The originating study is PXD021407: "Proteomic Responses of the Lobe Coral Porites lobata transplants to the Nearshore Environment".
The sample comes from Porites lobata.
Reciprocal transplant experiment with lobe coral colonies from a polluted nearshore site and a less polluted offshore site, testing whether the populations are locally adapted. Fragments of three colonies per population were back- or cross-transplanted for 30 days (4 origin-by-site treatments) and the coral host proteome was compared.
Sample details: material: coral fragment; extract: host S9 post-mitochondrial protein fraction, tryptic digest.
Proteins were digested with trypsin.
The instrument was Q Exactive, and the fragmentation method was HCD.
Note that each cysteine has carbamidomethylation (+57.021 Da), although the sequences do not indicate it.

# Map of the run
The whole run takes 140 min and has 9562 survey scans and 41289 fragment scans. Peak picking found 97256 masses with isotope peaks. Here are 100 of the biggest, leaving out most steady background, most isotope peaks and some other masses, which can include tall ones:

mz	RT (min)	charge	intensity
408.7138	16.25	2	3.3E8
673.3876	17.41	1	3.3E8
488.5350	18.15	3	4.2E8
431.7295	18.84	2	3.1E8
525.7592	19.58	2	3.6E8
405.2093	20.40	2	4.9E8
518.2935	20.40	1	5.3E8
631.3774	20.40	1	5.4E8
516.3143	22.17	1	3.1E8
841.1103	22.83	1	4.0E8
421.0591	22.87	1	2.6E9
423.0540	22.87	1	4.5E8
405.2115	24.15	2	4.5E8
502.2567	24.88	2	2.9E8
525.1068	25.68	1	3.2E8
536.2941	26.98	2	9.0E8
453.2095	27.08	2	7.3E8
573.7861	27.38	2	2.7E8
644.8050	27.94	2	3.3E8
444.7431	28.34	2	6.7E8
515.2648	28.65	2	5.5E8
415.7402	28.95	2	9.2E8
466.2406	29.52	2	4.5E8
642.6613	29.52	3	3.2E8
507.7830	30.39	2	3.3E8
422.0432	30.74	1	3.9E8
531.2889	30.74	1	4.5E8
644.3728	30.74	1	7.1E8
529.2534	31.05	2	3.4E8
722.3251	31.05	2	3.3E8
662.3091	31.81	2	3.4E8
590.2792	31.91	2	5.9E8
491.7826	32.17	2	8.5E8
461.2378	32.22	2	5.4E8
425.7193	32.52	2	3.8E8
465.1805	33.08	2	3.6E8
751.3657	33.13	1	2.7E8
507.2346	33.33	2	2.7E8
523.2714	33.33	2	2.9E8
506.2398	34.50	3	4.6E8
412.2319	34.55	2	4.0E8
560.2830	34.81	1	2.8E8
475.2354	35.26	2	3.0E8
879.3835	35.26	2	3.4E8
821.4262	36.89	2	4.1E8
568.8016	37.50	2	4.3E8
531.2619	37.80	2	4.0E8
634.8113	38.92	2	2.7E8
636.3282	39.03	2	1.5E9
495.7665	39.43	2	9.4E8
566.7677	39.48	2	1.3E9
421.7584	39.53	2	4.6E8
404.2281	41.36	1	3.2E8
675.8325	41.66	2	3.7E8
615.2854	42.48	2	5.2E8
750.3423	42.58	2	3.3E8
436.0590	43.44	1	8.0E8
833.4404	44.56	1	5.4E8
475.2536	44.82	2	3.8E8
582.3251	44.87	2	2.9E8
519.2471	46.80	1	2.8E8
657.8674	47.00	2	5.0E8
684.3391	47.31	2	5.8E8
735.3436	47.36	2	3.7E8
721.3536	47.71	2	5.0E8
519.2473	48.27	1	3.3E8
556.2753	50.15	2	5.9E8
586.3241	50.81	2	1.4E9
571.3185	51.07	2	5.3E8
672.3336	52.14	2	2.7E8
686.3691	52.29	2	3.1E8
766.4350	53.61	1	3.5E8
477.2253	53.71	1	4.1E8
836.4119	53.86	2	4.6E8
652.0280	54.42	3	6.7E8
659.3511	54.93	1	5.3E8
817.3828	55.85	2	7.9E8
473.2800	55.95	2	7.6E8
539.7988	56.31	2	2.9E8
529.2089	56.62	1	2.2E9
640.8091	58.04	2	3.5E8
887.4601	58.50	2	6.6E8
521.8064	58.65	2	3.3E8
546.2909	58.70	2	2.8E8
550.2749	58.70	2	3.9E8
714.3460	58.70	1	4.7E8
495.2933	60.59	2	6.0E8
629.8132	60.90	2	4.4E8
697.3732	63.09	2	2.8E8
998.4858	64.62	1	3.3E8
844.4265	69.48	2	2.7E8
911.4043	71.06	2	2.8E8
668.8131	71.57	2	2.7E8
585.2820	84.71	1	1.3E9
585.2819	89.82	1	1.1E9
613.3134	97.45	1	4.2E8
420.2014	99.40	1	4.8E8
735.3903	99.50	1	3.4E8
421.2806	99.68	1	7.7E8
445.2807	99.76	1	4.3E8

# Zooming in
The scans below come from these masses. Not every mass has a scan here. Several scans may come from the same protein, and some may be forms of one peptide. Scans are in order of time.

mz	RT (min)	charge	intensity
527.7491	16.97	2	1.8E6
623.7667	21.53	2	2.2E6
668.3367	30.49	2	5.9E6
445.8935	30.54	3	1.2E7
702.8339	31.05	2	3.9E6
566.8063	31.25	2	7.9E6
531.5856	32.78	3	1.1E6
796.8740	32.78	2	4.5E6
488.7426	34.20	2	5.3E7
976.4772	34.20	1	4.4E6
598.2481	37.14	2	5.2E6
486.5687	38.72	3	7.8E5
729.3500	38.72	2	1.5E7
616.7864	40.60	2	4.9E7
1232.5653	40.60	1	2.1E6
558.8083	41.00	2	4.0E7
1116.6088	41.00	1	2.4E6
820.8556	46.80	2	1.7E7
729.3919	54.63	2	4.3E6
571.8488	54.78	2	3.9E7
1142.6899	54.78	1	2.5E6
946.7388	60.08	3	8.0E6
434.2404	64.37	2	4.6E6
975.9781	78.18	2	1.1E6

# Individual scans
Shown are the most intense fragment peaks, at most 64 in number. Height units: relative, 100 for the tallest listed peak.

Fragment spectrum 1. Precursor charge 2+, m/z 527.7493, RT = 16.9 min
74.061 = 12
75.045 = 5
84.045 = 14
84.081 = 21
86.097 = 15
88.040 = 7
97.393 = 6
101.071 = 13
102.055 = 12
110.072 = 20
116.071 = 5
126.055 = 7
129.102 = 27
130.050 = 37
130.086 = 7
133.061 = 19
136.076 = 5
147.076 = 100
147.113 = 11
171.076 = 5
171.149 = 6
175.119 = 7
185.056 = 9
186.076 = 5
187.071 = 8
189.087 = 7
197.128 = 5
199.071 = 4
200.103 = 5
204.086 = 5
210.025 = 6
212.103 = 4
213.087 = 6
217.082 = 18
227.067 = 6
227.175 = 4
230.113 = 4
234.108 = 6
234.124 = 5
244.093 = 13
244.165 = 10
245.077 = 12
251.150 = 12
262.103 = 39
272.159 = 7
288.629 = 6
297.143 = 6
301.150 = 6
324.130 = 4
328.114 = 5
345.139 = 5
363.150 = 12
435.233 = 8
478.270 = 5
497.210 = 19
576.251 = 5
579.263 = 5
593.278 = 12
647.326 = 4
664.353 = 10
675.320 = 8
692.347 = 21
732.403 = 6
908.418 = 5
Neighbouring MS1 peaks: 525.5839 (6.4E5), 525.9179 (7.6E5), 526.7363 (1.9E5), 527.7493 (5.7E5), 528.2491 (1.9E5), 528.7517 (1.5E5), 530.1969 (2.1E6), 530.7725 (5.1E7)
Rank 1: IHGNNGVTDQ (99%)
Source protein: PLAT domain-containing protein (PLOB_00035079, A0ABN8P3J8)
Identified fragments: y1 at 147.076; y2 at 262.103; y3 at 363.150; b2 at 251.150; b6 at 593.278; b6²⁺ at 297.143; b7 at 692.347; b9 at 908.418; y1-NH3 at 130.050; y2-H2O at 244.093; y2-NH3 at 245.077; y3-H2O at 345.139; b6-NH3 at 576.251; b6-NH3²⁺ at 288.629; b7-NH3 at 675.320; a7 at 664.353; int(TD-CO) at 189.087; int(TD-H2O) at 199.071; int(TD) at 217.082; imm T at 74.061; imm Q-NH3 at 84.045; imm L/I at 86.097; imm D at 88.040; imm Q at 101.071; imm H at 110.072

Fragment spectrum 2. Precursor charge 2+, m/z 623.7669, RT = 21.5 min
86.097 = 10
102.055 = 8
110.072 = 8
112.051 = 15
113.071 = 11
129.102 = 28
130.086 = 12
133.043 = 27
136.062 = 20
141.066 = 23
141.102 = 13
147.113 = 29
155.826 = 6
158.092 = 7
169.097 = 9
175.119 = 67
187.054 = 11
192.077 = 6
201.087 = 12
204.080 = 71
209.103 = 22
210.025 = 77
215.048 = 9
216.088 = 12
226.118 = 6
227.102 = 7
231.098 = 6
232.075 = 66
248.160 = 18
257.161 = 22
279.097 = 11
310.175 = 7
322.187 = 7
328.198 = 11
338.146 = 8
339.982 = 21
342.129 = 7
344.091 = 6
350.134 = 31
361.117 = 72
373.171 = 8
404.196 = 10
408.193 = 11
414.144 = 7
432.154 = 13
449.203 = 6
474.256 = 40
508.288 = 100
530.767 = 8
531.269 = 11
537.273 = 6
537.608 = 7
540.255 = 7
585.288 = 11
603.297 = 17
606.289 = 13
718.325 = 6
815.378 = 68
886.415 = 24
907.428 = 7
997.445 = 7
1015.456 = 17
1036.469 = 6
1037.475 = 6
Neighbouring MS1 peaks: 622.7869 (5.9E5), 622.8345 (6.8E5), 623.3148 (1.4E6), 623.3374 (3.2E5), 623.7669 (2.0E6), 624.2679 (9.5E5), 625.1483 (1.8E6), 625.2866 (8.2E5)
Rank 1: CAEAPDEPETK (99%)
Source protein: Ubiquitin carboxyl-terminal hydrolase (PLOB_00011280, A0ABN8NC99)
Identified fragments: y1 at 147.113; y2 at 248.160; y4 at 474.256; y5 at 603.297; y6 at 718.325; y7 at 815.378; y7²⁺ at 408.193; y8 at 886.415; y9 at 1015.456; b2 at 232.075; b3 at 361.117; b4 at 432.154; y1-H2O at 129.102; y1-NH3 at 130.086; y5-H2O at 585.288; y9-H2O at 997.445; b4-H2O at 414.144; a1 at 133.043; a2 at 204.080; int(AP-CO) at 141.102; int(AP) at 169.097; int(AE) at 201.087; int(EP) at 227.102; int(ET) at 231.098; int(PDE) at 342.129; imm E at 102.055

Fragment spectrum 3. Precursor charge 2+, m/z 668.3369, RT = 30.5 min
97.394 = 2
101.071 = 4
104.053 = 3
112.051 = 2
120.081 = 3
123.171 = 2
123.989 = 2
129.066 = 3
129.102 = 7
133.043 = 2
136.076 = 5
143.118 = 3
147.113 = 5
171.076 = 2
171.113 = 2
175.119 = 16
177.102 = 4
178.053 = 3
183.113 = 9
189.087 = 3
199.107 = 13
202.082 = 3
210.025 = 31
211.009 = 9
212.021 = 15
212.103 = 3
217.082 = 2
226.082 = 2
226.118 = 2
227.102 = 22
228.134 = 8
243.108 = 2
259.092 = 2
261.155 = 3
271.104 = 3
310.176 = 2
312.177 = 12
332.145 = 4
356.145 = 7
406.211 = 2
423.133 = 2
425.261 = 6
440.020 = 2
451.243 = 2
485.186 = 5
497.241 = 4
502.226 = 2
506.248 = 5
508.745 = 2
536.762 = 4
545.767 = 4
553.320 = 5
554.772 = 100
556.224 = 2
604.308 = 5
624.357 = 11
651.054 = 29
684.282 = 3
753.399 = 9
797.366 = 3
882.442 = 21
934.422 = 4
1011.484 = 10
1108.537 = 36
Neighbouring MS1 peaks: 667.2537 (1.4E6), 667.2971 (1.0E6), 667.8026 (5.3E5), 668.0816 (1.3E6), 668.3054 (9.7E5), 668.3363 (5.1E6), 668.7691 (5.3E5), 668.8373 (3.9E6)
Rank 1: GAVPEEEAQIHR (99%)
Source protein: Calcium-transporting ATPase (PLOB_00011300, A0ABN8NEA7)
Identified fragments: y1 at 175.119; y2 at 312.177; y3 at 425.261; y4 at 553.320; y5 at 624.357; y6 at 753.399; y7 at 882.442; y8 at 1011.484; y8²⁺ at 506.248; y9 at 1108.537; y9²⁺ at 554.772; y10²⁺ at 604.308; b2 at 129.066; b3 at 228.134; y8-H2O²⁺ at 497.241; y9-H2O²⁺ at 545.767; a2 at 101.071; int(AV-CO) at 143.118; int(AV) at 171.113; int(PE-CO) at 199.107; int(PE) at 227.102; int(EE) at 259.092; int(PEE) at 356.145; int(PEEE) at 485.186; int(PEEEA) at 556.224; int(PEEEAQ) at 684.282

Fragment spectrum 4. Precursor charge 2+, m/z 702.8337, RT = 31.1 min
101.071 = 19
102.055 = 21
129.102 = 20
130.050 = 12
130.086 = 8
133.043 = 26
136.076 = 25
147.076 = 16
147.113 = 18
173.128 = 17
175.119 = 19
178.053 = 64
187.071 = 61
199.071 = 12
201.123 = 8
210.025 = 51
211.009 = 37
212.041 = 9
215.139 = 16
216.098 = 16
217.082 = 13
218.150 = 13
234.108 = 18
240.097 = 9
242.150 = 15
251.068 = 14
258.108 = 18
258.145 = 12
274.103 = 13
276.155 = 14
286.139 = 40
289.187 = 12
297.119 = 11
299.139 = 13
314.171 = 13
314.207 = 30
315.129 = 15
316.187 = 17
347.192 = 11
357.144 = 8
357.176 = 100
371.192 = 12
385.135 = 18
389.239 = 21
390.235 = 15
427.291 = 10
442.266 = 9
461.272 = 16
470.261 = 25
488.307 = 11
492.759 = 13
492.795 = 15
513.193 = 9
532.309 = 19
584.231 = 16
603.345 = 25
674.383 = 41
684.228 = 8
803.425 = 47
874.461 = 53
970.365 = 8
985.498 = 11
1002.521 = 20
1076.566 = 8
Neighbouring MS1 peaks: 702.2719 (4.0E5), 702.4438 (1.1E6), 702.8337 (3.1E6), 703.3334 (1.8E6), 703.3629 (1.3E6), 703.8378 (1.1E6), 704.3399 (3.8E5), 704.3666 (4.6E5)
Rank 1: ESGEQAEAAAATAAK (99%)
Source protein: Ubiquitin carboxyl-terminal hydrolase (PLOB_00011280, A0ABN8NC99)
Identified fragments: y1 at 147.113; y2 at 218.150; y3 at 289.187; y4 at 390.235; y5 at 461.272; y6 at 532.309; y7 at 603.345; y8 at 674.383; y9 at 803.425; y10 at 874.461; y11 at 1002.521; b2 at 217.082; b3 at 274.103; y1-H2O at 129.102; y1-NH3 at 130.086; y2-NH3 at 201.123; y11-NH3 at 985.498; y11-H2O²⁺ at 492.759; b2-H2O at 199.071; b4-H2O at 385.135; b5-H2O at 513.193; b6-H2O at 584.231; a1 at 102.055; int(GEQ-H2O) at 297.119; int(GEQ) at 315.129; imm Q at 101.071

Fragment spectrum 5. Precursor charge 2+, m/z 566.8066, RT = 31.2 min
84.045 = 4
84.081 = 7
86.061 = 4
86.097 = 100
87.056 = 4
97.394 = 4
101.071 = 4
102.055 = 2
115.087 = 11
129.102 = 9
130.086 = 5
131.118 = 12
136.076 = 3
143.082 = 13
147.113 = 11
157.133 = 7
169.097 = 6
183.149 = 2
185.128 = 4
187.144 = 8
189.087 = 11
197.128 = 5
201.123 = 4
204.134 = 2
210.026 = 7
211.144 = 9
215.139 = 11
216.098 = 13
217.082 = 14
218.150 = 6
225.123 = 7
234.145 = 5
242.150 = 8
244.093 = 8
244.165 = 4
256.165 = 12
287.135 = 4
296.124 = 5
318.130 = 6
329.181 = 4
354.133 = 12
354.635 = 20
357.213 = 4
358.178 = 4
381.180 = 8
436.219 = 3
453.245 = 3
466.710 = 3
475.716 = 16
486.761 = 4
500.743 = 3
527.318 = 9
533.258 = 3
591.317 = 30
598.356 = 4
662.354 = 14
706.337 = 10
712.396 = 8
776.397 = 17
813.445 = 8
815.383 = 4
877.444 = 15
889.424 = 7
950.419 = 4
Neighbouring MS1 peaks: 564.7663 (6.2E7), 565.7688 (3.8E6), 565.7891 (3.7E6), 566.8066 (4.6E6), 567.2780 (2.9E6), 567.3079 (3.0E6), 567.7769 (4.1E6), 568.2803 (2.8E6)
Rank 1: AALTNAPIM[Oxidation]SK (99%)
Source protein: Actin-related protein 2/3 complex subunit 5 (PLOB_00020133, A0ABN8RIJ8)
Identified fragments: y1 at 147.113; y2 at 234.145; y3 at 381.180; y5 at 591.317; y6 at 662.354; y7 at 776.397; y8 at 877.444; b2 at 143.082; b3 at 256.165; b4 at 357.213; y1-H2O at 129.102; y1-NH3 at 130.086; y5-CH4SO at 527.318; y6-CH4SO at 598.356; y7-CH4SO at 712.396; y8-CH4SO at 813.445; y9-H2O²⁺ at 486.761; b5-H2O at 453.245; a2 at 115.087; int(AL-CO) at 157.133; int(AP) at 169.097; int(PI-CO) at 183.149; int(AL) at 185.128; int(LT-CO) at 187.144; int(LT-H2O) at 197.128; int(PI) at 211.144; int(LT) at 215.139; int(TN) at 216.098; int(TNA) at 287.135; int(LTN) at 329.181; int(PIM[Oxidation]) at 358.178; imm K-NH3 at 84.081; imm L/I at 86.097; imm N at 87.056

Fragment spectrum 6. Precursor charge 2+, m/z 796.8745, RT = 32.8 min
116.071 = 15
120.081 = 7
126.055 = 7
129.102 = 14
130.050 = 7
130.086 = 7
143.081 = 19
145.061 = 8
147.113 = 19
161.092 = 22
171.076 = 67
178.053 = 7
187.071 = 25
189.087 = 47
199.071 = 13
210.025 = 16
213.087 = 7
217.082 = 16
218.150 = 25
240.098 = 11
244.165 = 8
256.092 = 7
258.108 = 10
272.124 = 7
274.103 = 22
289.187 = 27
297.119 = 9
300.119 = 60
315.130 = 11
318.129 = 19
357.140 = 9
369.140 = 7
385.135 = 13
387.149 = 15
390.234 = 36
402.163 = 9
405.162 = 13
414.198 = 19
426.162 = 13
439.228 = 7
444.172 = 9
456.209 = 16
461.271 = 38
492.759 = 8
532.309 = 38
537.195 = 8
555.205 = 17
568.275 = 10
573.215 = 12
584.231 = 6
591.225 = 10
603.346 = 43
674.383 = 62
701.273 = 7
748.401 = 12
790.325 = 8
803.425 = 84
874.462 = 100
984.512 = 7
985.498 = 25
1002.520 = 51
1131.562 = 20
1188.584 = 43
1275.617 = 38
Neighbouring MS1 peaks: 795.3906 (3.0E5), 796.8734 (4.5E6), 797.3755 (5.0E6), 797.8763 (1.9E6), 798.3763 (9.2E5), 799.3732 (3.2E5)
Relative to scan 4, this peptide measures about 188.08 Da heavier. Shared peaks include scan 4's y4, y5, y6, y7, y8, y9, y10 and y11. Moved by the same mass: scan 4's b2 to 405.162 (b4 here).
Rank 1: STESGEQAEAAAATAAK (99%)
Source protein: Ubiquitin carboxyl-terminal hydrolase (PLOB_00011280, A0ABN8NC99)
Identified fragments: y1 at 147.113; y2 at 218.150; y3 at 289.187; y4 at 390.234; y5 at 461.271; y6 at 532.309; y7 at 603.346; y8 at 674.383; y9 at 803.425; y10 at 874.462; y11 at 1002.520; y12 at 1131.562; y13 at 1188.584; y14 at 1275.617; b2 at 189.087; b3 at 318.129; b4 at 405.162; b6 at 591.225; b8 at 790.325; y1-H2O at 129.102; y1-NH3 at 130.086; y11-H2O at 984.512; y11-NH3 at 985.498; y11-H2O²⁺ at 492.759; b2-H2O at 171.076; b3-H2O at 300.119; b4-H2O at 387.149; b5-H2O at 444.172; b6-H2O at 573.215; b7-H2O at 701.273; a2 at 161.092; int(AA) at 143.081; int(SG) at 145.061; int(GE) at 187.071; int(ES-H2O) at 199.071; int(ES) at 217.082; int(EQ-H2O) at 240.098; int(ESG-H2O) at 256.092; int(EQ) at 258.108; int(AEA) at 272.124; int(ESG) at 274.103; int(GEQ-H2O) at 297.119; int(GEQ) at 315.130; int(SGEQ) at 402.163

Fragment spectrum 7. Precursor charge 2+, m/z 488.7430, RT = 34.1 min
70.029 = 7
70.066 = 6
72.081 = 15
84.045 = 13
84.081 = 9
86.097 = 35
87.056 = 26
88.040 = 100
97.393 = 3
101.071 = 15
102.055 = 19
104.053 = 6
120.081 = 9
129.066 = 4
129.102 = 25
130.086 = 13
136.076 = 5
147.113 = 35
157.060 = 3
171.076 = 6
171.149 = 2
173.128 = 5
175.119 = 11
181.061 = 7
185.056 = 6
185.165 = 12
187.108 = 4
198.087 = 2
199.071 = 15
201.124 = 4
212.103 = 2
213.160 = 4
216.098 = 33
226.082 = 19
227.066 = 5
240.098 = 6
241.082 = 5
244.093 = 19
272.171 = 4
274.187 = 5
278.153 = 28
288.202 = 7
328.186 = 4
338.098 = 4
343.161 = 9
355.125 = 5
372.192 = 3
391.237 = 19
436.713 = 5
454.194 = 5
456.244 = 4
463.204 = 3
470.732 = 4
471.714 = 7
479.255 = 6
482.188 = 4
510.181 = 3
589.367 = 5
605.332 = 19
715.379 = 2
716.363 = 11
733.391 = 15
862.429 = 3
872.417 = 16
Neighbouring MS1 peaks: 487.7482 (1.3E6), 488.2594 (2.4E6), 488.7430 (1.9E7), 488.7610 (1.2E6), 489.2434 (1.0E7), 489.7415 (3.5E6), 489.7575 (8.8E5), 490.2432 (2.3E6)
Rank 1: NEQDVLMK (99%)
Source protein: Actin-related protein 2/3 complex subunit 5 (PLOB_00020133, A0ABN8RIJ8)
Identified fragments: y1 at 147.113; y2 at 278.153; y3 at 391.237; y5 at 605.332; y6 at 733.391; y7 at 862.429; b2 at 244.093; y1-H2O at 129.102; y1-NH3 at 130.086; y6-H2O at 715.379; y6-NH3 at 716.363; b2-H2O at 226.082; b2-NH3 at 227.066; b3-NH3 at 355.125; a1 at 87.056; a2 at 216.098; int(VL-CO) at 185.165; int(VL) at 213.160; int(DVL) at 328.186; int(QDV) at 343.161; int(QDVL) at 456.244; imm V at 72.081; imm E-H2O at 84.045; imm K-NH3 at 84.081; imm L/I at 86.097; imm D at 88.040; imm Q at 101.071; imm E at 102.055; imm M at 104.053

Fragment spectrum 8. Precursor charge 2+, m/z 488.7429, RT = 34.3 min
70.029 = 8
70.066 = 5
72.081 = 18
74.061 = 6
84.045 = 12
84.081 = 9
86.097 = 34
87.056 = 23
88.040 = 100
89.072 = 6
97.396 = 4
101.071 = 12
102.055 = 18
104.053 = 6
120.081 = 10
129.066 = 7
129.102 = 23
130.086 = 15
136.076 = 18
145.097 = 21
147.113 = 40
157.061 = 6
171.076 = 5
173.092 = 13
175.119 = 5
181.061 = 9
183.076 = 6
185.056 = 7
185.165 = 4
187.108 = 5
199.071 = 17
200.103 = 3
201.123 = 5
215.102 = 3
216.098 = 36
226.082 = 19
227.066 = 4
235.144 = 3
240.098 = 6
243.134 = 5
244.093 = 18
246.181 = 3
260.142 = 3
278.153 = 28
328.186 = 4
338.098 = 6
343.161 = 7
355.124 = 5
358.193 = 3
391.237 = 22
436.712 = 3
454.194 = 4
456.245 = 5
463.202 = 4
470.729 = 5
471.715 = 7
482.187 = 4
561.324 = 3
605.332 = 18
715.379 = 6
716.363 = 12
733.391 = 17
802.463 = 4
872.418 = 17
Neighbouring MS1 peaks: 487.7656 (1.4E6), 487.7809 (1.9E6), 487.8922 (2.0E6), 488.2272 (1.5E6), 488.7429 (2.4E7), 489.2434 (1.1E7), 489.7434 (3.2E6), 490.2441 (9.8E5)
The same precursor as scan 7 and at about the same time. Recurring here: scan 7's b2, y1, y2, y3, y5 and y6.
Rank 1: NEQDVLMK (99%)
Source protein: Actin-related protein 2/3 complex subunit 5 (PLOB_00020133, A0ABN8RIJ8)
Identified fragments: y1 at 147.113; y2 at 278.153; y3 at 391.237; y5 at 605.332; y6 at 733.391; b2 at 244.093; y1-H2O at 129.102; y1-NH3 at 130.086; y2-H2O at 260.142; y6-H2O at 715.379; y6-NH3 at 716.363; y6-H2O²⁺ at 358.193; b2-H2O at 226.082; b2-NH3 at 227.066; b3-NH3 at 355.124; a1 at 87.056; a2 at 216.098; int(DV-CO) at 187.108; int(DV) at 215.102; int(DVL) at 328.186; int(QDV) at 343.161; int(QDVL) at 456.245; imm V at 72.081; imm E-H2O at 84.045; imm K-NH3 at 84.081; imm L/I at 86.097; imm D at 88.040; imm Q at 101.071; imm E at 102.055; imm M at 104.053

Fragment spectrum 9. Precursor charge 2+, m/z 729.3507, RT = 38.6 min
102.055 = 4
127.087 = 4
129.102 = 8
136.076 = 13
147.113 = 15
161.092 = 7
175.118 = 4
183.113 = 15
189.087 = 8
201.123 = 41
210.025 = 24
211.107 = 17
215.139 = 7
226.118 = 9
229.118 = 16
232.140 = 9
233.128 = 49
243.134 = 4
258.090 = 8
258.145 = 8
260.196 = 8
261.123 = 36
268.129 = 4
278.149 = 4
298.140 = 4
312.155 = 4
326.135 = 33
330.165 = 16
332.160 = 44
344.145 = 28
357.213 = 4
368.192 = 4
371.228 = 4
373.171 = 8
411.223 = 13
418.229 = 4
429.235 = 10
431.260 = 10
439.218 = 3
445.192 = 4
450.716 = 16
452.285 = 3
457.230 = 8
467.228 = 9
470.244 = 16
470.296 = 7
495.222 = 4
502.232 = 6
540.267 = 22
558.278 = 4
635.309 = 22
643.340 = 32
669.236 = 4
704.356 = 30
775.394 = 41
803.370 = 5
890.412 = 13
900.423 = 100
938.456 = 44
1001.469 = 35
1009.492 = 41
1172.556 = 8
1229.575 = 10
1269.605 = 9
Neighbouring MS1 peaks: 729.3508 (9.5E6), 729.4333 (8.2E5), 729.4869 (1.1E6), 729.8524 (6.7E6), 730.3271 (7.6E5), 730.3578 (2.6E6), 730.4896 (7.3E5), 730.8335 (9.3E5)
Rank 1: TSPYAYAGTDANVK (99%)
Source protein: PLAT domain-containing protein (PLOB_00035079, A0ABN8P3J8)
Identified fragments: y1 at 147.113; y4 at 431.260; y7 at 704.356; y8 at 775.394; y9 at 938.456; y10 at 1009.492; y11 at 1172.556; y12 at 1269.605; y12²⁺ at 635.309; b2 at 189.087; y1-H2O at 129.102; b3-H2O at 268.129; b5-H2O at 502.232; a2 at 161.092; a3 at 258.145; int(PYA) at 332.160; int(PYAY) at 495.222; imm Y at 136.076
Likely interfering peptide: EVDITPCPQAAEK/2 at m/z 729.35, with b2 at 229.118; b3 at 344.145; y4 at 418.229; b4 at 457.230; b5 at 558.278; y6 at 643.340; y7 at 803.370; y8 at 900.423; y9 at 1001.469; y11 at 1229.575

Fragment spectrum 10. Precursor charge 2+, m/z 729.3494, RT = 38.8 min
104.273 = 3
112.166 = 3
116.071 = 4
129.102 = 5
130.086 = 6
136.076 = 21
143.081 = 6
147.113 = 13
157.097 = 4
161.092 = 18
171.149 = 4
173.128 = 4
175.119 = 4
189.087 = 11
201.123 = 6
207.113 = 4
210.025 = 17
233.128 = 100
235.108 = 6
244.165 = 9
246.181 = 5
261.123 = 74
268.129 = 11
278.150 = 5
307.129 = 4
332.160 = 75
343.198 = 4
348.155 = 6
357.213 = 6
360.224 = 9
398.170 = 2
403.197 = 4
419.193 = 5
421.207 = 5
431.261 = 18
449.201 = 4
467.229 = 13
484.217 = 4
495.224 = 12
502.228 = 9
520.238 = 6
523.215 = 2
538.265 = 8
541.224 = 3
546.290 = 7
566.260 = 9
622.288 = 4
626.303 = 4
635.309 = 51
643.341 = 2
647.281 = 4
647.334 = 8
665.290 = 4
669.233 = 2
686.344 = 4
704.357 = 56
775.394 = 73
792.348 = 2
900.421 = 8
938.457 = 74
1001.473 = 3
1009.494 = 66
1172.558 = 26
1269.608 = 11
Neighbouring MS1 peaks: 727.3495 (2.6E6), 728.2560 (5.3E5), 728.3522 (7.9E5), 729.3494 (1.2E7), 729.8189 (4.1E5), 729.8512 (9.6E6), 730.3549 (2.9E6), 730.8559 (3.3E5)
The same precursor as scan 9 and at about the same time. Recurring here: that scan's y4, y7, y8, y9, y10, y11, y12 and y12²⁺.
Rank 1: TSPYAYAGTDANVK (99%)
Source protein: PLAT domain-containing protein (PLOB_00035079, A0ABN8P3J8)
Identified fragments: y1 at 147.113; y2 at 246.181; y3 at 360.224; y4 at 431.261; y5 at 546.290; y6 at 647.334; y7 at 704.357; y8 at 775.394; y9 at 938.457; y10 at 1009.494; y11 at 1172.558; y12 at 1269.608; y12²⁺ at 635.309; b2 at 189.087; b4 at 449.201; b5 at 520.238; y1-H2O at 129.102; y1-NH3 at 130.086; y3-NH3 at 343.198; y7-H2O at 686.344; y12-H2O²⁺ at 626.303; b3-H2O at 268.129; b5-H2O at 502.228; b6-H2O at 665.290; a2 at 161.092; a4 at 421.207; int(YA-CO) at 207.113; int(PY-CO) at 233.128; int(YA) at 235.108; int(PY) at 261.123; int(PYA) at 332.160; int(SPY) at 348.155; int(YAY) at 398.170; int(SPYA) at 419.193; int(PYAY) at 495.224; int(PYAYA) at 566.260; imm Y at 136.076

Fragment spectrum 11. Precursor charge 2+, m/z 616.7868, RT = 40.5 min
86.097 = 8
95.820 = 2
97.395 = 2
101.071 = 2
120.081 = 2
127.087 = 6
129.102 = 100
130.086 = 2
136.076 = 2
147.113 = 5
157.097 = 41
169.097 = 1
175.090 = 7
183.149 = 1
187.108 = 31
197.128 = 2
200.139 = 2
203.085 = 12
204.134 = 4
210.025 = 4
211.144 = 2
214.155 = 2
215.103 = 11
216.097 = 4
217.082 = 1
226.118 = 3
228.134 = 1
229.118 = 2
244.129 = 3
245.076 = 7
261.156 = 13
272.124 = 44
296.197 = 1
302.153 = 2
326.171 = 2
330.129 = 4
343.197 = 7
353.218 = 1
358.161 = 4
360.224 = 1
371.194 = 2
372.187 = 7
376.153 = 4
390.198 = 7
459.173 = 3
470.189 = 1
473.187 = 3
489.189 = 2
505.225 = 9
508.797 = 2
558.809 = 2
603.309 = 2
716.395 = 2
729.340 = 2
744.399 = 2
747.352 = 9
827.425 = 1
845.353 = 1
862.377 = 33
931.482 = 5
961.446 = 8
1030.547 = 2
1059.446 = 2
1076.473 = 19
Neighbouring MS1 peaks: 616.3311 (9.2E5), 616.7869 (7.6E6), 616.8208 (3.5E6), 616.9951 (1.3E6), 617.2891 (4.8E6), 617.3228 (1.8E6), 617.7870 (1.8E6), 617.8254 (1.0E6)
Rank 1: GVDVDELDENK (99%)
Source protein: Actin-related protein 2/3 complex subunit 5 (PLOB_00020133, A0ABN8RIJ8)
Identified fragments: y1 at 147.113; y2 at 261.156; y3 at 390.198; y4 at 505.225; y6 at 747.352; y7 at 862.377; y8 at 961.446; y9 at 1076.473; b2 at 157.097; b3 at 272.124; b4 at 371.194; y1-NH3 at 130.086; y3-H2O at 372.187; y6-H2O at 729.340; y7-NH3 at 845.353; y9-NH3 at 1059.446; a2 at 129.102; a3 at 244.129; a4 at 343.197; int(VD-CO) at 187.108; int(VD) at 215.103; int(DE-CO) at 217.082; int(LD) at 229.118; int(DE) at 245.076; int(DVD) at 330.129; int(DEL) at 358.161; int(DVDE) at 459.173; int(DELD) at 473.187; imm L/I at 86.097

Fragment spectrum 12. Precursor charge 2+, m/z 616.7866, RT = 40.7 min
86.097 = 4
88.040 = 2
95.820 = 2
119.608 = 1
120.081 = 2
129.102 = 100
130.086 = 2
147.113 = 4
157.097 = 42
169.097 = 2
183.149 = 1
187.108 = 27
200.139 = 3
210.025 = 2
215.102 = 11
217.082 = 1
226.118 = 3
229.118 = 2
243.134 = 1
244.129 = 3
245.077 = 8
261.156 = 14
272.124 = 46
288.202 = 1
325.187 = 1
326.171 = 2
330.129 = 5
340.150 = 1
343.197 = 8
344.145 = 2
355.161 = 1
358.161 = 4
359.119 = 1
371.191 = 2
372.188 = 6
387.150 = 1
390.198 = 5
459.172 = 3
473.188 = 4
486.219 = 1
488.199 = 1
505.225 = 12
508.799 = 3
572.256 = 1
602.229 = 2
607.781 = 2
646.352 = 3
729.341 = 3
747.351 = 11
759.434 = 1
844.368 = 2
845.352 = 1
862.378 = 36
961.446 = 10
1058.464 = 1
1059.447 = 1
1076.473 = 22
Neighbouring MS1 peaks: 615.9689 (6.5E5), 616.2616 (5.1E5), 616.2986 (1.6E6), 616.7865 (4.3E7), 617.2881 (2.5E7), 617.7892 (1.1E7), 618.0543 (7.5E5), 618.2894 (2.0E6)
Same precursor as scan 11 and at about the same time. Recurring here: scan 11's y1, y2, y3, y4, y6, y7, y8 and y9.
Rank 1: GVDVDELDENK (99%)
Source protein: Actin-related protein 2/3 complex subunit 5 (PLOB_00020133, A0ABN8RIJ8)
Identified fragments: y1 at 147.113; y2 at 261.156; y3 at 390.198; y4 at 505.225; y6 at 747.351; y7 at 862.378; y8 at 961.446; y9 at 1076.473; b2 at 157.097; b3 at 272.124; b4 at 371.191; b5 at 486.219; y1-NH3 at 130.086; y3-H2O at 372.188; y4-NH3 at 488.199; y6-H2O at 729.341; y7-H2O at 844.368; y7-NH3 at 845.352; y9-H2O at 1058.464; y9-NH3 at 1059.447; a2 at 129.102; a3 at 244.129; a4 at 343.197; precursor-H2O²⁺ at 607.781; int(VD-CO) at 187.108; int(VD) at 215.102; int(DE-CO) at 217.082; int(LD) at 229.118; int(EL) at 243.134; int(DE) at 245.077; int(DVD) at 330.129; int(DEL-H2O) at 340.150; int(VDE) at 344.145; int(DEL) at 358.161; int(DEN) at 359.119; int(DVDE) at 459.172; int(DELD) at 473.188; imm L/I at 86.097; imm D at 88.040

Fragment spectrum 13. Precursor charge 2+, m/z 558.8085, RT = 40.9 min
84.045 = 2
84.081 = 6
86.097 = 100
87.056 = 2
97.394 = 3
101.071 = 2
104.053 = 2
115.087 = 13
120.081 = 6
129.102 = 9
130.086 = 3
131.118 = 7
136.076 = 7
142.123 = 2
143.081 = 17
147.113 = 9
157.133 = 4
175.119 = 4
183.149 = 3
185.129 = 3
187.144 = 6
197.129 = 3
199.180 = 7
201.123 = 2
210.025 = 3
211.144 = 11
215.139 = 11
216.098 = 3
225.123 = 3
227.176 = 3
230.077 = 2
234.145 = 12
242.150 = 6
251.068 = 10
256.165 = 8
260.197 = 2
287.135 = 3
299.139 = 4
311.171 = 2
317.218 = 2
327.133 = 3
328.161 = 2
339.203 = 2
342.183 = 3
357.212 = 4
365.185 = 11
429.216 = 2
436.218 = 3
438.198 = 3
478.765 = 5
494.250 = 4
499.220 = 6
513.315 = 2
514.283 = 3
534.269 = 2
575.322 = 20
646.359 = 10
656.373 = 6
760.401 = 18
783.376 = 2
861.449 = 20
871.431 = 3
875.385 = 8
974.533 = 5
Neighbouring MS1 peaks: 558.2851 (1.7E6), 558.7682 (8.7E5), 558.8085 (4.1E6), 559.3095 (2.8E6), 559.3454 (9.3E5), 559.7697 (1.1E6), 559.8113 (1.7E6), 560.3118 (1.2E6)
Compared with scan 5, this peptide measures about 16.00 Da lighter. Recurring here: that scan's b2, b3, b4, y1 and y2. Shifted by that mass: that scan's y3 to 365.185, y5 to 575.322, y6 to 646.359, y7 to 760.401, y8 to 861.449.
Rank 1: AALTNAPIMSK (99%)
Source protein: Actin-related protein 2/3 complex subunit 5 (PLOB_00020133, A0ABN8RIJ8)
Identified fragments: y1 at 147.113; y2 at 234.145; y3 at 365.185; y5 at 575.322; y6 at 646.359; y7 at 760.401; y8 at 861.449; y9 at 974.533; b2 at 143.081; b3 at 256.165; b4 at 357.212; y1-H2O at 129.102; y1-NH3 at 130.086; y9-H2O²⁺ at 478.765; y10-H2O²⁺ at 514.283; b4-H2O at 339.203; a2 at 115.087; int(AL-CO) at 157.133; int(PI-CO) at 183.149; int(AL) at 185.129; int(LT-CO) at 187.144; int(LT-H2O) at 197.129; int(PI) at 211.144; int(LT) at 215.139; int(TN) at 216.098; int(TNA) at 287.135; int(PIM) at 342.183; int(PIMS) at 429.216; imm K-NH3 at 84.081; imm L/I at 86.097; imm N at 87.056; imm M at 104.053

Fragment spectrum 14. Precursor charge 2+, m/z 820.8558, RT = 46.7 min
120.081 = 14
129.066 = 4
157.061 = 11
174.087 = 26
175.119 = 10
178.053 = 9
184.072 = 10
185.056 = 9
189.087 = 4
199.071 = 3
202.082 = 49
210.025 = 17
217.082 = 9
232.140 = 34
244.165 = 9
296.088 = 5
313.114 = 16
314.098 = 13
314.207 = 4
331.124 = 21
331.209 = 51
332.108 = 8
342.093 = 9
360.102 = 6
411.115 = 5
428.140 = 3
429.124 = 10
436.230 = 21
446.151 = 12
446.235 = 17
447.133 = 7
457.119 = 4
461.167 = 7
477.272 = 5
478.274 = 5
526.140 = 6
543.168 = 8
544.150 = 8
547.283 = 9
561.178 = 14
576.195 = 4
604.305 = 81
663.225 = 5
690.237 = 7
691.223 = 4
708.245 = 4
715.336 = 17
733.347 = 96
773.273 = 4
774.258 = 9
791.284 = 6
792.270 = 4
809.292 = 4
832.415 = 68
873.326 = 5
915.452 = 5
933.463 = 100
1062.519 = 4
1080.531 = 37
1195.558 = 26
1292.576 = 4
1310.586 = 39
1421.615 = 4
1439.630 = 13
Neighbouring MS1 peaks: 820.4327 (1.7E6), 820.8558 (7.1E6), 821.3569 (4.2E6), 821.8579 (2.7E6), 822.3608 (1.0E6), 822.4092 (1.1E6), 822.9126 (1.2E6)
Rank 1: NSEDDFTVEGTDVGR (99%)
Source protein: PLAT domain-containing protein (PLOB_00035079, A0ABN8P3J8)
Identified fragments: y1 at 175.119; y2 at 232.140; y3 at 331.209; y4 at 446.235; y5 at 547.283; y6 at 604.305; y7 at 733.347; y8 at 832.415; y9 at 933.463; y10 at 1080.531; y11 at 1195.558; y12 at 1310.586; y13 at 1439.630; b2 at 202.082; b3 at 331.124; b4 at 446.151; b5 at 561.178; b6 at 708.245; b7 at 809.292; y7-H2O at 715.336; y9-H2O at 915.452; y10-H2O at 1062.519; y12-H2O at 1292.576; y13-H2O at 1421.615; b2-H2O at 184.072; b2-NH3 at 185.056; b3-H2O at 313.114; b3-NH3 at 314.098; b4-H2O at 428.140; b4-NH3 at 429.124; b5-H2O at 543.168; b5-NH3 at 544.150; b6-H2O at 690.237; b6-NH3 at 691.223; b7-H2O at 791.284; b7-NH3 at 792.270; a2 at 174.087; int(SE-CO) at 189.087; int(SE-H2O) at 199.071; int(SE) at 217.082; int(SED) at 332.108; int(EDD-H2O) at 342.093; int(EDD) at 360.102; int(SEDD) at 447.133; imm F at 120.081

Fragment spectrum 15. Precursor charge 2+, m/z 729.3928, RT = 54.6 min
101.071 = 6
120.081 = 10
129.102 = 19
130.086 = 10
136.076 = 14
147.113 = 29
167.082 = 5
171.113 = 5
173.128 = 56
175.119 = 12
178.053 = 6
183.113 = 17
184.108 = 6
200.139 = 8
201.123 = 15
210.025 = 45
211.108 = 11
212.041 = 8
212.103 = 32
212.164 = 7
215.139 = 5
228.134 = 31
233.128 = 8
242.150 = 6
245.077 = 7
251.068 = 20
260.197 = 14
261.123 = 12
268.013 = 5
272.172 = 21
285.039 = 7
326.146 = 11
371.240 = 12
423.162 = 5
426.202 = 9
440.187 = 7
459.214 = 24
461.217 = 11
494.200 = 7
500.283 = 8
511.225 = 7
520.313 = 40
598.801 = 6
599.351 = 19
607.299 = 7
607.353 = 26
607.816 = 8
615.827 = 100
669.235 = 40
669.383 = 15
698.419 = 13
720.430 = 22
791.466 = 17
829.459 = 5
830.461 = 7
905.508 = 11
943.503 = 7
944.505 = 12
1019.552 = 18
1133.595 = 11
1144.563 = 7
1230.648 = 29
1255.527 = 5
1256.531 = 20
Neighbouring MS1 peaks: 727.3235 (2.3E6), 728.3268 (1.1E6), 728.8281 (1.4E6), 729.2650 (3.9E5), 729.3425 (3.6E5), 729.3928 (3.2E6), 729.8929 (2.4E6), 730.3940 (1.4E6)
Rank 1: INPNNNALSPYLK (99%)
Source protein: Peptidase S1 domain-containing protein (PLOB_00036141, A0ABN8S7V6)
Identified fragments: y1 at 147.113; y2 at 260.197; y4 at 520.313; y6 at 720.430; y7 at 791.466; y8 at 905.508; y9 at 1019.552; y10 at 1133.595; y11 at 1230.648; y11²⁺ at 615.827; b2 at 228.134; y1-H2O at 129.102; y1-NH3 at 130.086; b2-NH3 at 211.108; a2 at 200.139; int(NPN) at 326.146; int(NPNN) at 440.187; int(PNNNA) at 511.225; imm Y at 136.076

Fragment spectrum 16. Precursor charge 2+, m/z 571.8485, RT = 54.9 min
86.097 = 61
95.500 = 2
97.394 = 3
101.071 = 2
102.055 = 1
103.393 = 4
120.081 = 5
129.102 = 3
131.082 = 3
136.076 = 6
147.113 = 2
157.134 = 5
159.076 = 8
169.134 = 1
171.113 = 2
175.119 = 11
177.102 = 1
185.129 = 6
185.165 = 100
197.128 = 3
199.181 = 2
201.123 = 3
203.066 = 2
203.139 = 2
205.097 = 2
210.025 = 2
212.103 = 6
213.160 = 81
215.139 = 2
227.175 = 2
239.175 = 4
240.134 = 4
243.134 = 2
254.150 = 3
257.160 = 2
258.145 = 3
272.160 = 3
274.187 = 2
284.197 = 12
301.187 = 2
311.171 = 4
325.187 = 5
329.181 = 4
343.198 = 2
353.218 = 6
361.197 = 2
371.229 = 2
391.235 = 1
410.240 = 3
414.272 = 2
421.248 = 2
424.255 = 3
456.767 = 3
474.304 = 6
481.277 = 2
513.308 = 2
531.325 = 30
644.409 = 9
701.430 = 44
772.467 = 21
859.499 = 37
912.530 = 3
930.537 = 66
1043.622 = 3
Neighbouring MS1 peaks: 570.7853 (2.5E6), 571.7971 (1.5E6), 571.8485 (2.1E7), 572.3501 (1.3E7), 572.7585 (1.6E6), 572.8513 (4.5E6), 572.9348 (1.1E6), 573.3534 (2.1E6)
Rank 1: VLASAGLGSIVR (99%)
Source protein: Actin-related protein 2/3 complex subunit 5 (PLOB_00020133, A0ABN8RIJ8)
Identified fragments: y1 at 175.119; y2 at 274.187; y4 at 474.304; y5 at 531.325; y6 at 644.409; y7 at 701.430; y8 at 772.467; y9 at 859.499; y10 at 930.537; y11 at 1043.622; b2 at 213.160; b3 at 284.197; b4 at 371.229; y2-NH3 at 257.160; y9-H2O²⁺ at 421.248; y10-H2O at 912.530; y10-H2O²⁺ at 456.767; b4-H2O at 353.218; b5-H2O at 424.255; b6-H2O at 481.277; a2 at 185.165; int(AS-CO) at 131.082; int(LA-CO) at 157.134; int(AS) at 159.076; int(GL) at 171.113; int(LA) at 185.129; int(SI) at 201.123; int(LGS-H2O) at 240.134; int(LAS-H2O) at 254.150; int(LGS) at 258.145; int(LAS) at 272.160; int(SAGL) at 329.181; int(LASA) at 343.198; imm L/I at 86.097

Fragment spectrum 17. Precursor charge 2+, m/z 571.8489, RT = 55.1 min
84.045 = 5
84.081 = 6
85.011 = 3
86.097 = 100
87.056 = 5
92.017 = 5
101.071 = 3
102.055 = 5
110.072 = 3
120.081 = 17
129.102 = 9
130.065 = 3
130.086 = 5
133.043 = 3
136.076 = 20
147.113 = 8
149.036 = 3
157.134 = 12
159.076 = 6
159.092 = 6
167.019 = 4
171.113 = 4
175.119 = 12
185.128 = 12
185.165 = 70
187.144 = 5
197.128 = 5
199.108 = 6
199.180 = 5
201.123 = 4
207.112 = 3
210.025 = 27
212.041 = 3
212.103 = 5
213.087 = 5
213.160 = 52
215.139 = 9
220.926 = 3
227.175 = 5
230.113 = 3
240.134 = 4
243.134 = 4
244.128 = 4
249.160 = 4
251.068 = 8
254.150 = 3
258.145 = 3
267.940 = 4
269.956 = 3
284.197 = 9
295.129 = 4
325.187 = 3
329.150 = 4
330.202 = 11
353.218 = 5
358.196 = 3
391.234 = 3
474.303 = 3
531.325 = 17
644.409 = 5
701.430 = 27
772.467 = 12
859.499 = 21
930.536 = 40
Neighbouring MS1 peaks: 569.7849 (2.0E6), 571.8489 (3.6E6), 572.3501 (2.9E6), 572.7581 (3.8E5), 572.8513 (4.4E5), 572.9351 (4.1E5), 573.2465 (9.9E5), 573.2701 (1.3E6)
The same precursor as scan 16 and at about the same time. Recurring here: that scan's y1, y4, y5, y6, y7, y8, y9 and y10.
Rank 1: VLASAGLGSIVR (99%)
Source protein: Actin-related protein 2/3 complex subunit 5 (PLOB_00020133, A0ABN8RIJ8)
Identified fragments: y1 at 175.119; y4 at 474.303; y5 at 531.325; y6 at 644.409; y7 at 701.430; y8 at 772.467; y9 at 859.499; y10 at 930.536; b2 at 213.160; b3 at 284.197; b4-H2O at 353.218; a2 at 185.165; int(LA-CO) at 157.134; int(AS) at 159.076; int(GL) at 171.113; int(LA) at 185.128; int(SI) at 201.123; int(ASA-H2O) at 212.103; int(ASA) at 230.113; int(LGS-H2O) at 240.134; int(LGS) at 258.145; imm L/I at 86.097

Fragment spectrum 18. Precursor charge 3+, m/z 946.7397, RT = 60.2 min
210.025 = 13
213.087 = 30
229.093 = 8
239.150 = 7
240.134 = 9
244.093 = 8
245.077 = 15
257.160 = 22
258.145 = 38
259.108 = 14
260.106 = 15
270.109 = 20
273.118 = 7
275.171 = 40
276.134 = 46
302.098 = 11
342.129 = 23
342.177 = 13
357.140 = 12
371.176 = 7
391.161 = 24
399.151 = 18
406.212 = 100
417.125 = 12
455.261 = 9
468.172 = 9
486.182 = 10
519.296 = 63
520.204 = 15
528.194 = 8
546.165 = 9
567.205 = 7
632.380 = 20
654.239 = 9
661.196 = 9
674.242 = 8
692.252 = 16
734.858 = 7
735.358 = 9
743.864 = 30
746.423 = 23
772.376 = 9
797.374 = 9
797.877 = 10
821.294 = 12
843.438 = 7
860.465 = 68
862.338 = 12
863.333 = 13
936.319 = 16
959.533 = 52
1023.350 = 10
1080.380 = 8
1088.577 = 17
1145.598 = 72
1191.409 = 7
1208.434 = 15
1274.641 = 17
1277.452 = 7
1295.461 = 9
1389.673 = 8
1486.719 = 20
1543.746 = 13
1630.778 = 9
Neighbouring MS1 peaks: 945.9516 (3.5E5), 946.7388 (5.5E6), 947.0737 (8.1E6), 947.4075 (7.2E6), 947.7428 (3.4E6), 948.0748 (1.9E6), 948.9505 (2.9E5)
Rank 1: FQDEGDEDSGQSGPDEGEVNNLLMQK (99%)
Source protein: Actin-related protein 2/3 complex subunit 5 (PLOB_00020133, A0ABN8RIJ8)
Identified fragments: y2 at 275.171; y3 at 406.212; y4 at 519.296; y5 at 632.380; y6 at 746.423; y7 at 860.465; y8 at 959.533; y9 at 1088.577; y10 at 1145.598; y11 at 1274.641; y12 at 1389.673; y13 at 1486.719; y13²⁺ at 743.864; y14 at 1543.746; y14²⁺ at 772.376; y15 at 1630.778; b2 at 276.134; b3 at 391.161; b4 at 520.204; b6 at 692.252; b7 at 821.294; b8 at 936.319; b9 at 1023.350; b10 at 1080.380; b11 at 1208.434; b12 at 1295.461; y2-H2O at 257.160; y2-NH3 at 258.145; y7-NH3 at 843.438; y13-H2O²⁺ at 734.858; b2-NH3 at 259.108; b6-H2O at 674.242; b11-NH3 at 1191.409; b12-H2O at 1277.452; int(PD) at 213.087; int(NN) at 229.093; int(QD) at 244.093; int(DE) at 245.077; int(MQ) at 260.106; int(GPD) at 270.109; int(SGQ) at 273.118; int(DEG) at 302.098; int(PDE) at 342.129; int(NNL) at 342.177; int(SGPD) at 357.140; int(GPDE) at 399.151; int(DEGD) at 417.125; int(NNLL) at 455.261; int(PDEGE) at 528.194; y13-H2O²⁺ M+1 at 735.358

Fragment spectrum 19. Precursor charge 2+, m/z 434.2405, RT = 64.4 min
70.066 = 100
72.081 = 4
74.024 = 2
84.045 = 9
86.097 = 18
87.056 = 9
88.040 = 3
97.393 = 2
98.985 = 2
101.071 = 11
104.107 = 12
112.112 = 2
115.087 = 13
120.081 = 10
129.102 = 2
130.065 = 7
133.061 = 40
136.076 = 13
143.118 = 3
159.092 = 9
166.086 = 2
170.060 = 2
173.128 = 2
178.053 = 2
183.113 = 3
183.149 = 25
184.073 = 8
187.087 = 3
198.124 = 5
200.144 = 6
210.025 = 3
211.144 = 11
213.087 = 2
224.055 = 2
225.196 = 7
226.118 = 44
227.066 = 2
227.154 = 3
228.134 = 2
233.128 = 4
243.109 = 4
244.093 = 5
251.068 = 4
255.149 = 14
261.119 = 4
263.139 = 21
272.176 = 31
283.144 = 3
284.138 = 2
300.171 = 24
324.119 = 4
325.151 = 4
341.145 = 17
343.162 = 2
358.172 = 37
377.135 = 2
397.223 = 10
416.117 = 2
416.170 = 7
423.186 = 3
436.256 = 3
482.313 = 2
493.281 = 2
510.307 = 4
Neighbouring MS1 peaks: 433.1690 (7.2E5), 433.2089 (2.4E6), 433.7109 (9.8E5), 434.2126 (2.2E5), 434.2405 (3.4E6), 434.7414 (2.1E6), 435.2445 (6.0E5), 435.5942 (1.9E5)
Rank 1: WLPIPQN (95%)
Source protein: PLAT domain-containing protein (PLOB_00035079, A0ABN8P3J8)
Identified fragments: y1 at 133.061; y2 at 261.119; y3 at 358.172; b2 at 300.171; b3 at 397.223; b4 at 510.307; y2-H2O at 243.109; y2-NH3 at 244.093; y3-NH3 at 341.145; a2 at 272.176; a4 at 482.313; int(LP-CO) at 183.149; int(PQ-CO) at 198.124; int(LP) at 211.144; int(PQ) at 226.118; int(PIPQ) at 436.256; imm P at 70.066; imm Q-NH3 at 84.045; imm L/I at 86.097; imm N at 87.056; imm Q at 101.071; imm W at 159.092

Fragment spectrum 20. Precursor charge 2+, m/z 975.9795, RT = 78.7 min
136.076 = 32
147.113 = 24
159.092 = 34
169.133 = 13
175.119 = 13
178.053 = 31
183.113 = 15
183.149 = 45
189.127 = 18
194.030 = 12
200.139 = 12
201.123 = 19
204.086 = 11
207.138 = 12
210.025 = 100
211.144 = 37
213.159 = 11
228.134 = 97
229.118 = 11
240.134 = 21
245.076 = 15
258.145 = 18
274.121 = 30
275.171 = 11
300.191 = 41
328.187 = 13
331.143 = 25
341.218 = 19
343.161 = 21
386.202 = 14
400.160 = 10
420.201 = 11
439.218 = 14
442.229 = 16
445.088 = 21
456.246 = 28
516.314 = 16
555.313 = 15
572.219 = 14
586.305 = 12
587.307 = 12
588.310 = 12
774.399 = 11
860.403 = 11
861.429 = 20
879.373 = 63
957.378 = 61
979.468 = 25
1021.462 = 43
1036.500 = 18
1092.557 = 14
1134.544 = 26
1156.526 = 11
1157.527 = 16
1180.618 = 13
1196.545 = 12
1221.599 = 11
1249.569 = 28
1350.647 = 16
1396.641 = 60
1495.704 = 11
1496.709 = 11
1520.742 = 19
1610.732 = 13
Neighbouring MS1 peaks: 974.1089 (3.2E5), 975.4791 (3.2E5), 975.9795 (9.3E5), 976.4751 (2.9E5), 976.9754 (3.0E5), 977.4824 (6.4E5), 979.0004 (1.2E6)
Rank 1: LNLDVFDLCSEELQQK (99%)
Source protein: Ubiquitin carboxyl-terminal hydrolase (PLOB_00011280, A0ABN8NC99)
Identified fragments: y1 at 147.113; y2 at 275.171; y4 at 516.314; y6 at 774.399; y7 at 861.429; y8 at 1021.462; y9 at 1134.544; y10 at 1249.569; y11 at 1396.641; y12 at 1495.704; y13 at 1610.732; b2 at 228.134; b3 at 341.218; b4 at 456.246; b5 at 555.313; y2-NH3 at 258.145; y3-NH3 at 386.202; b4-NH3 at 439.218; a2 at 200.139; int(LDV) at 328.187; int(NLD) at 343.161; int(NLDV) at 442.229; y12 M+1 at 1496.709

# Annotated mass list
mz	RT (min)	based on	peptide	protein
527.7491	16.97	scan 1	IHGNNGVTDQ	PLAT domain-containing protein (A0ABN8P3J8)
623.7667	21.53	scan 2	CAEAPDEPETK	Ubiquitin carboxyl-terminal hydrolase (A0ABN8NC99)
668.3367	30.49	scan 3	GAVPEEEAQIHR	Calcium-transporting ATPase (A0ABN8NEA7)
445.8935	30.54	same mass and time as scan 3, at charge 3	GAVPEEEAQIHR	Calcium-transporting ATPase (A0ABN8NEA7)
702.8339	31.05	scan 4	ESGEQAEAAAATAAK	Ubiquitin carboxyl-terminal hydrolase (A0ABN8NC99)
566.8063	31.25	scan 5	AALTNAPIM[Oxidation]SK	Actin-related protein 2/3 complex subunit 5 (A0ABN8RIJ8)
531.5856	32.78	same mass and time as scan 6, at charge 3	STESGEQAEAAAATAAK	Ubiquitin carboxyl-terminal hydrolase (A0ABN8NC99)
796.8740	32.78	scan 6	STESGEQAEAAAATAAK	Ubiquitin carboxyl-terminal hydrolase (A0ABN8NC99)
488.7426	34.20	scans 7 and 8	NEQDVLMK	Actin-related protein 2/3 complex subunit 5 (A0ABN8RIJ8)
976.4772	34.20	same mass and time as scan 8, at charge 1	NEQDVLMK	Actin-related protein 2/3 complex subunit 5 (A0ABN8RIJ8)
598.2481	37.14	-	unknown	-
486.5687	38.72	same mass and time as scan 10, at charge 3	TSPYAYAGTDANVK	PLAT domain-containing protein (A0ABN8P3J8)
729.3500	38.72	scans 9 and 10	TSPYAYAGTDANVK	PLAT domain-containing protein (A0ABN8P3J8)
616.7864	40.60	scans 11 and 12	GVDVDELDENK	Actin-related protein 2/3 complex subunit 5 (A0ABN8RIJ8)
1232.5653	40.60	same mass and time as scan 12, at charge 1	GVDVDELDENK	Actin-related protein 2/3 complex subunit 5 (A0ABN8RIJ8)
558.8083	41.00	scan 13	AALTNAPIMSK	Actin-related protein 2/3 complex subunit 5 (A0ABN8RIJ8)
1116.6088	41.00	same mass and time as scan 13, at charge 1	AALTNAPIMSK	Actin-related protein 2/3 complex subunit 5 (A0ABN8RIJ8)
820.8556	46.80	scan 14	NSEDDFTVEGTDVGR	PLAT domain-containing protein (A0ABN8P3J8)
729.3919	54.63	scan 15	INPNNNALSPYLK	Peptidase S1 domain-containing protein (A0ABN8S7V6)
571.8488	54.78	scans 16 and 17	VLASAGLGSIVR	Actin-related protein 2/3 complex subunit 5 (A0ABN8RIJ8)
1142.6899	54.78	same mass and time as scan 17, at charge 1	VLASAGLGSIVR	Actin-related protein 2/3 complex subunit 5 (A0ABN8RIJ8)
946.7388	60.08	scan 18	FQDEGDEDSGQSGPDEGEVNNLLMQK	Actin-related protein 2/3 complex subunit 5 (A0ABN8RIJ8)
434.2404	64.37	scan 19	WLPIPQN	PLAT domain-containing protein (A0ABN8P3J8)
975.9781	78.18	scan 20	LNLDVFDLCSEELQQK	Ubiquitin carboxyl-terminal hydrolase (A0ABN8NC99)

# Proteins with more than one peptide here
- Scans 1, 9, 10, 14 and 19: 4 peptides of PLAT domain-containing protein (PLOB_00035079, A0ABN8P3J8). These scans cover residues 27-40, 43-52, 66-80 and 126-132 of its 136 residues.
- Scans 2, 4, 6 and 20: 4 peptides of Ubiquitin carboxyl-terminal hydrolase (PLOB_00011280, A0ABN8NC99). These scans cover residues 214-230, 247-257 and 341-356 of its 464 residues.
- Scans 5, 7, 8, 11, 12, 13, 16, 17 and 18: 5 peptides of Actin-related protein 2/3 complex subunit 5 (PLOB_00020133, A0ABN8RIJ8). These scans cover residues 12-48, 56-66, 100-107 and 131-142 of its 150 residues.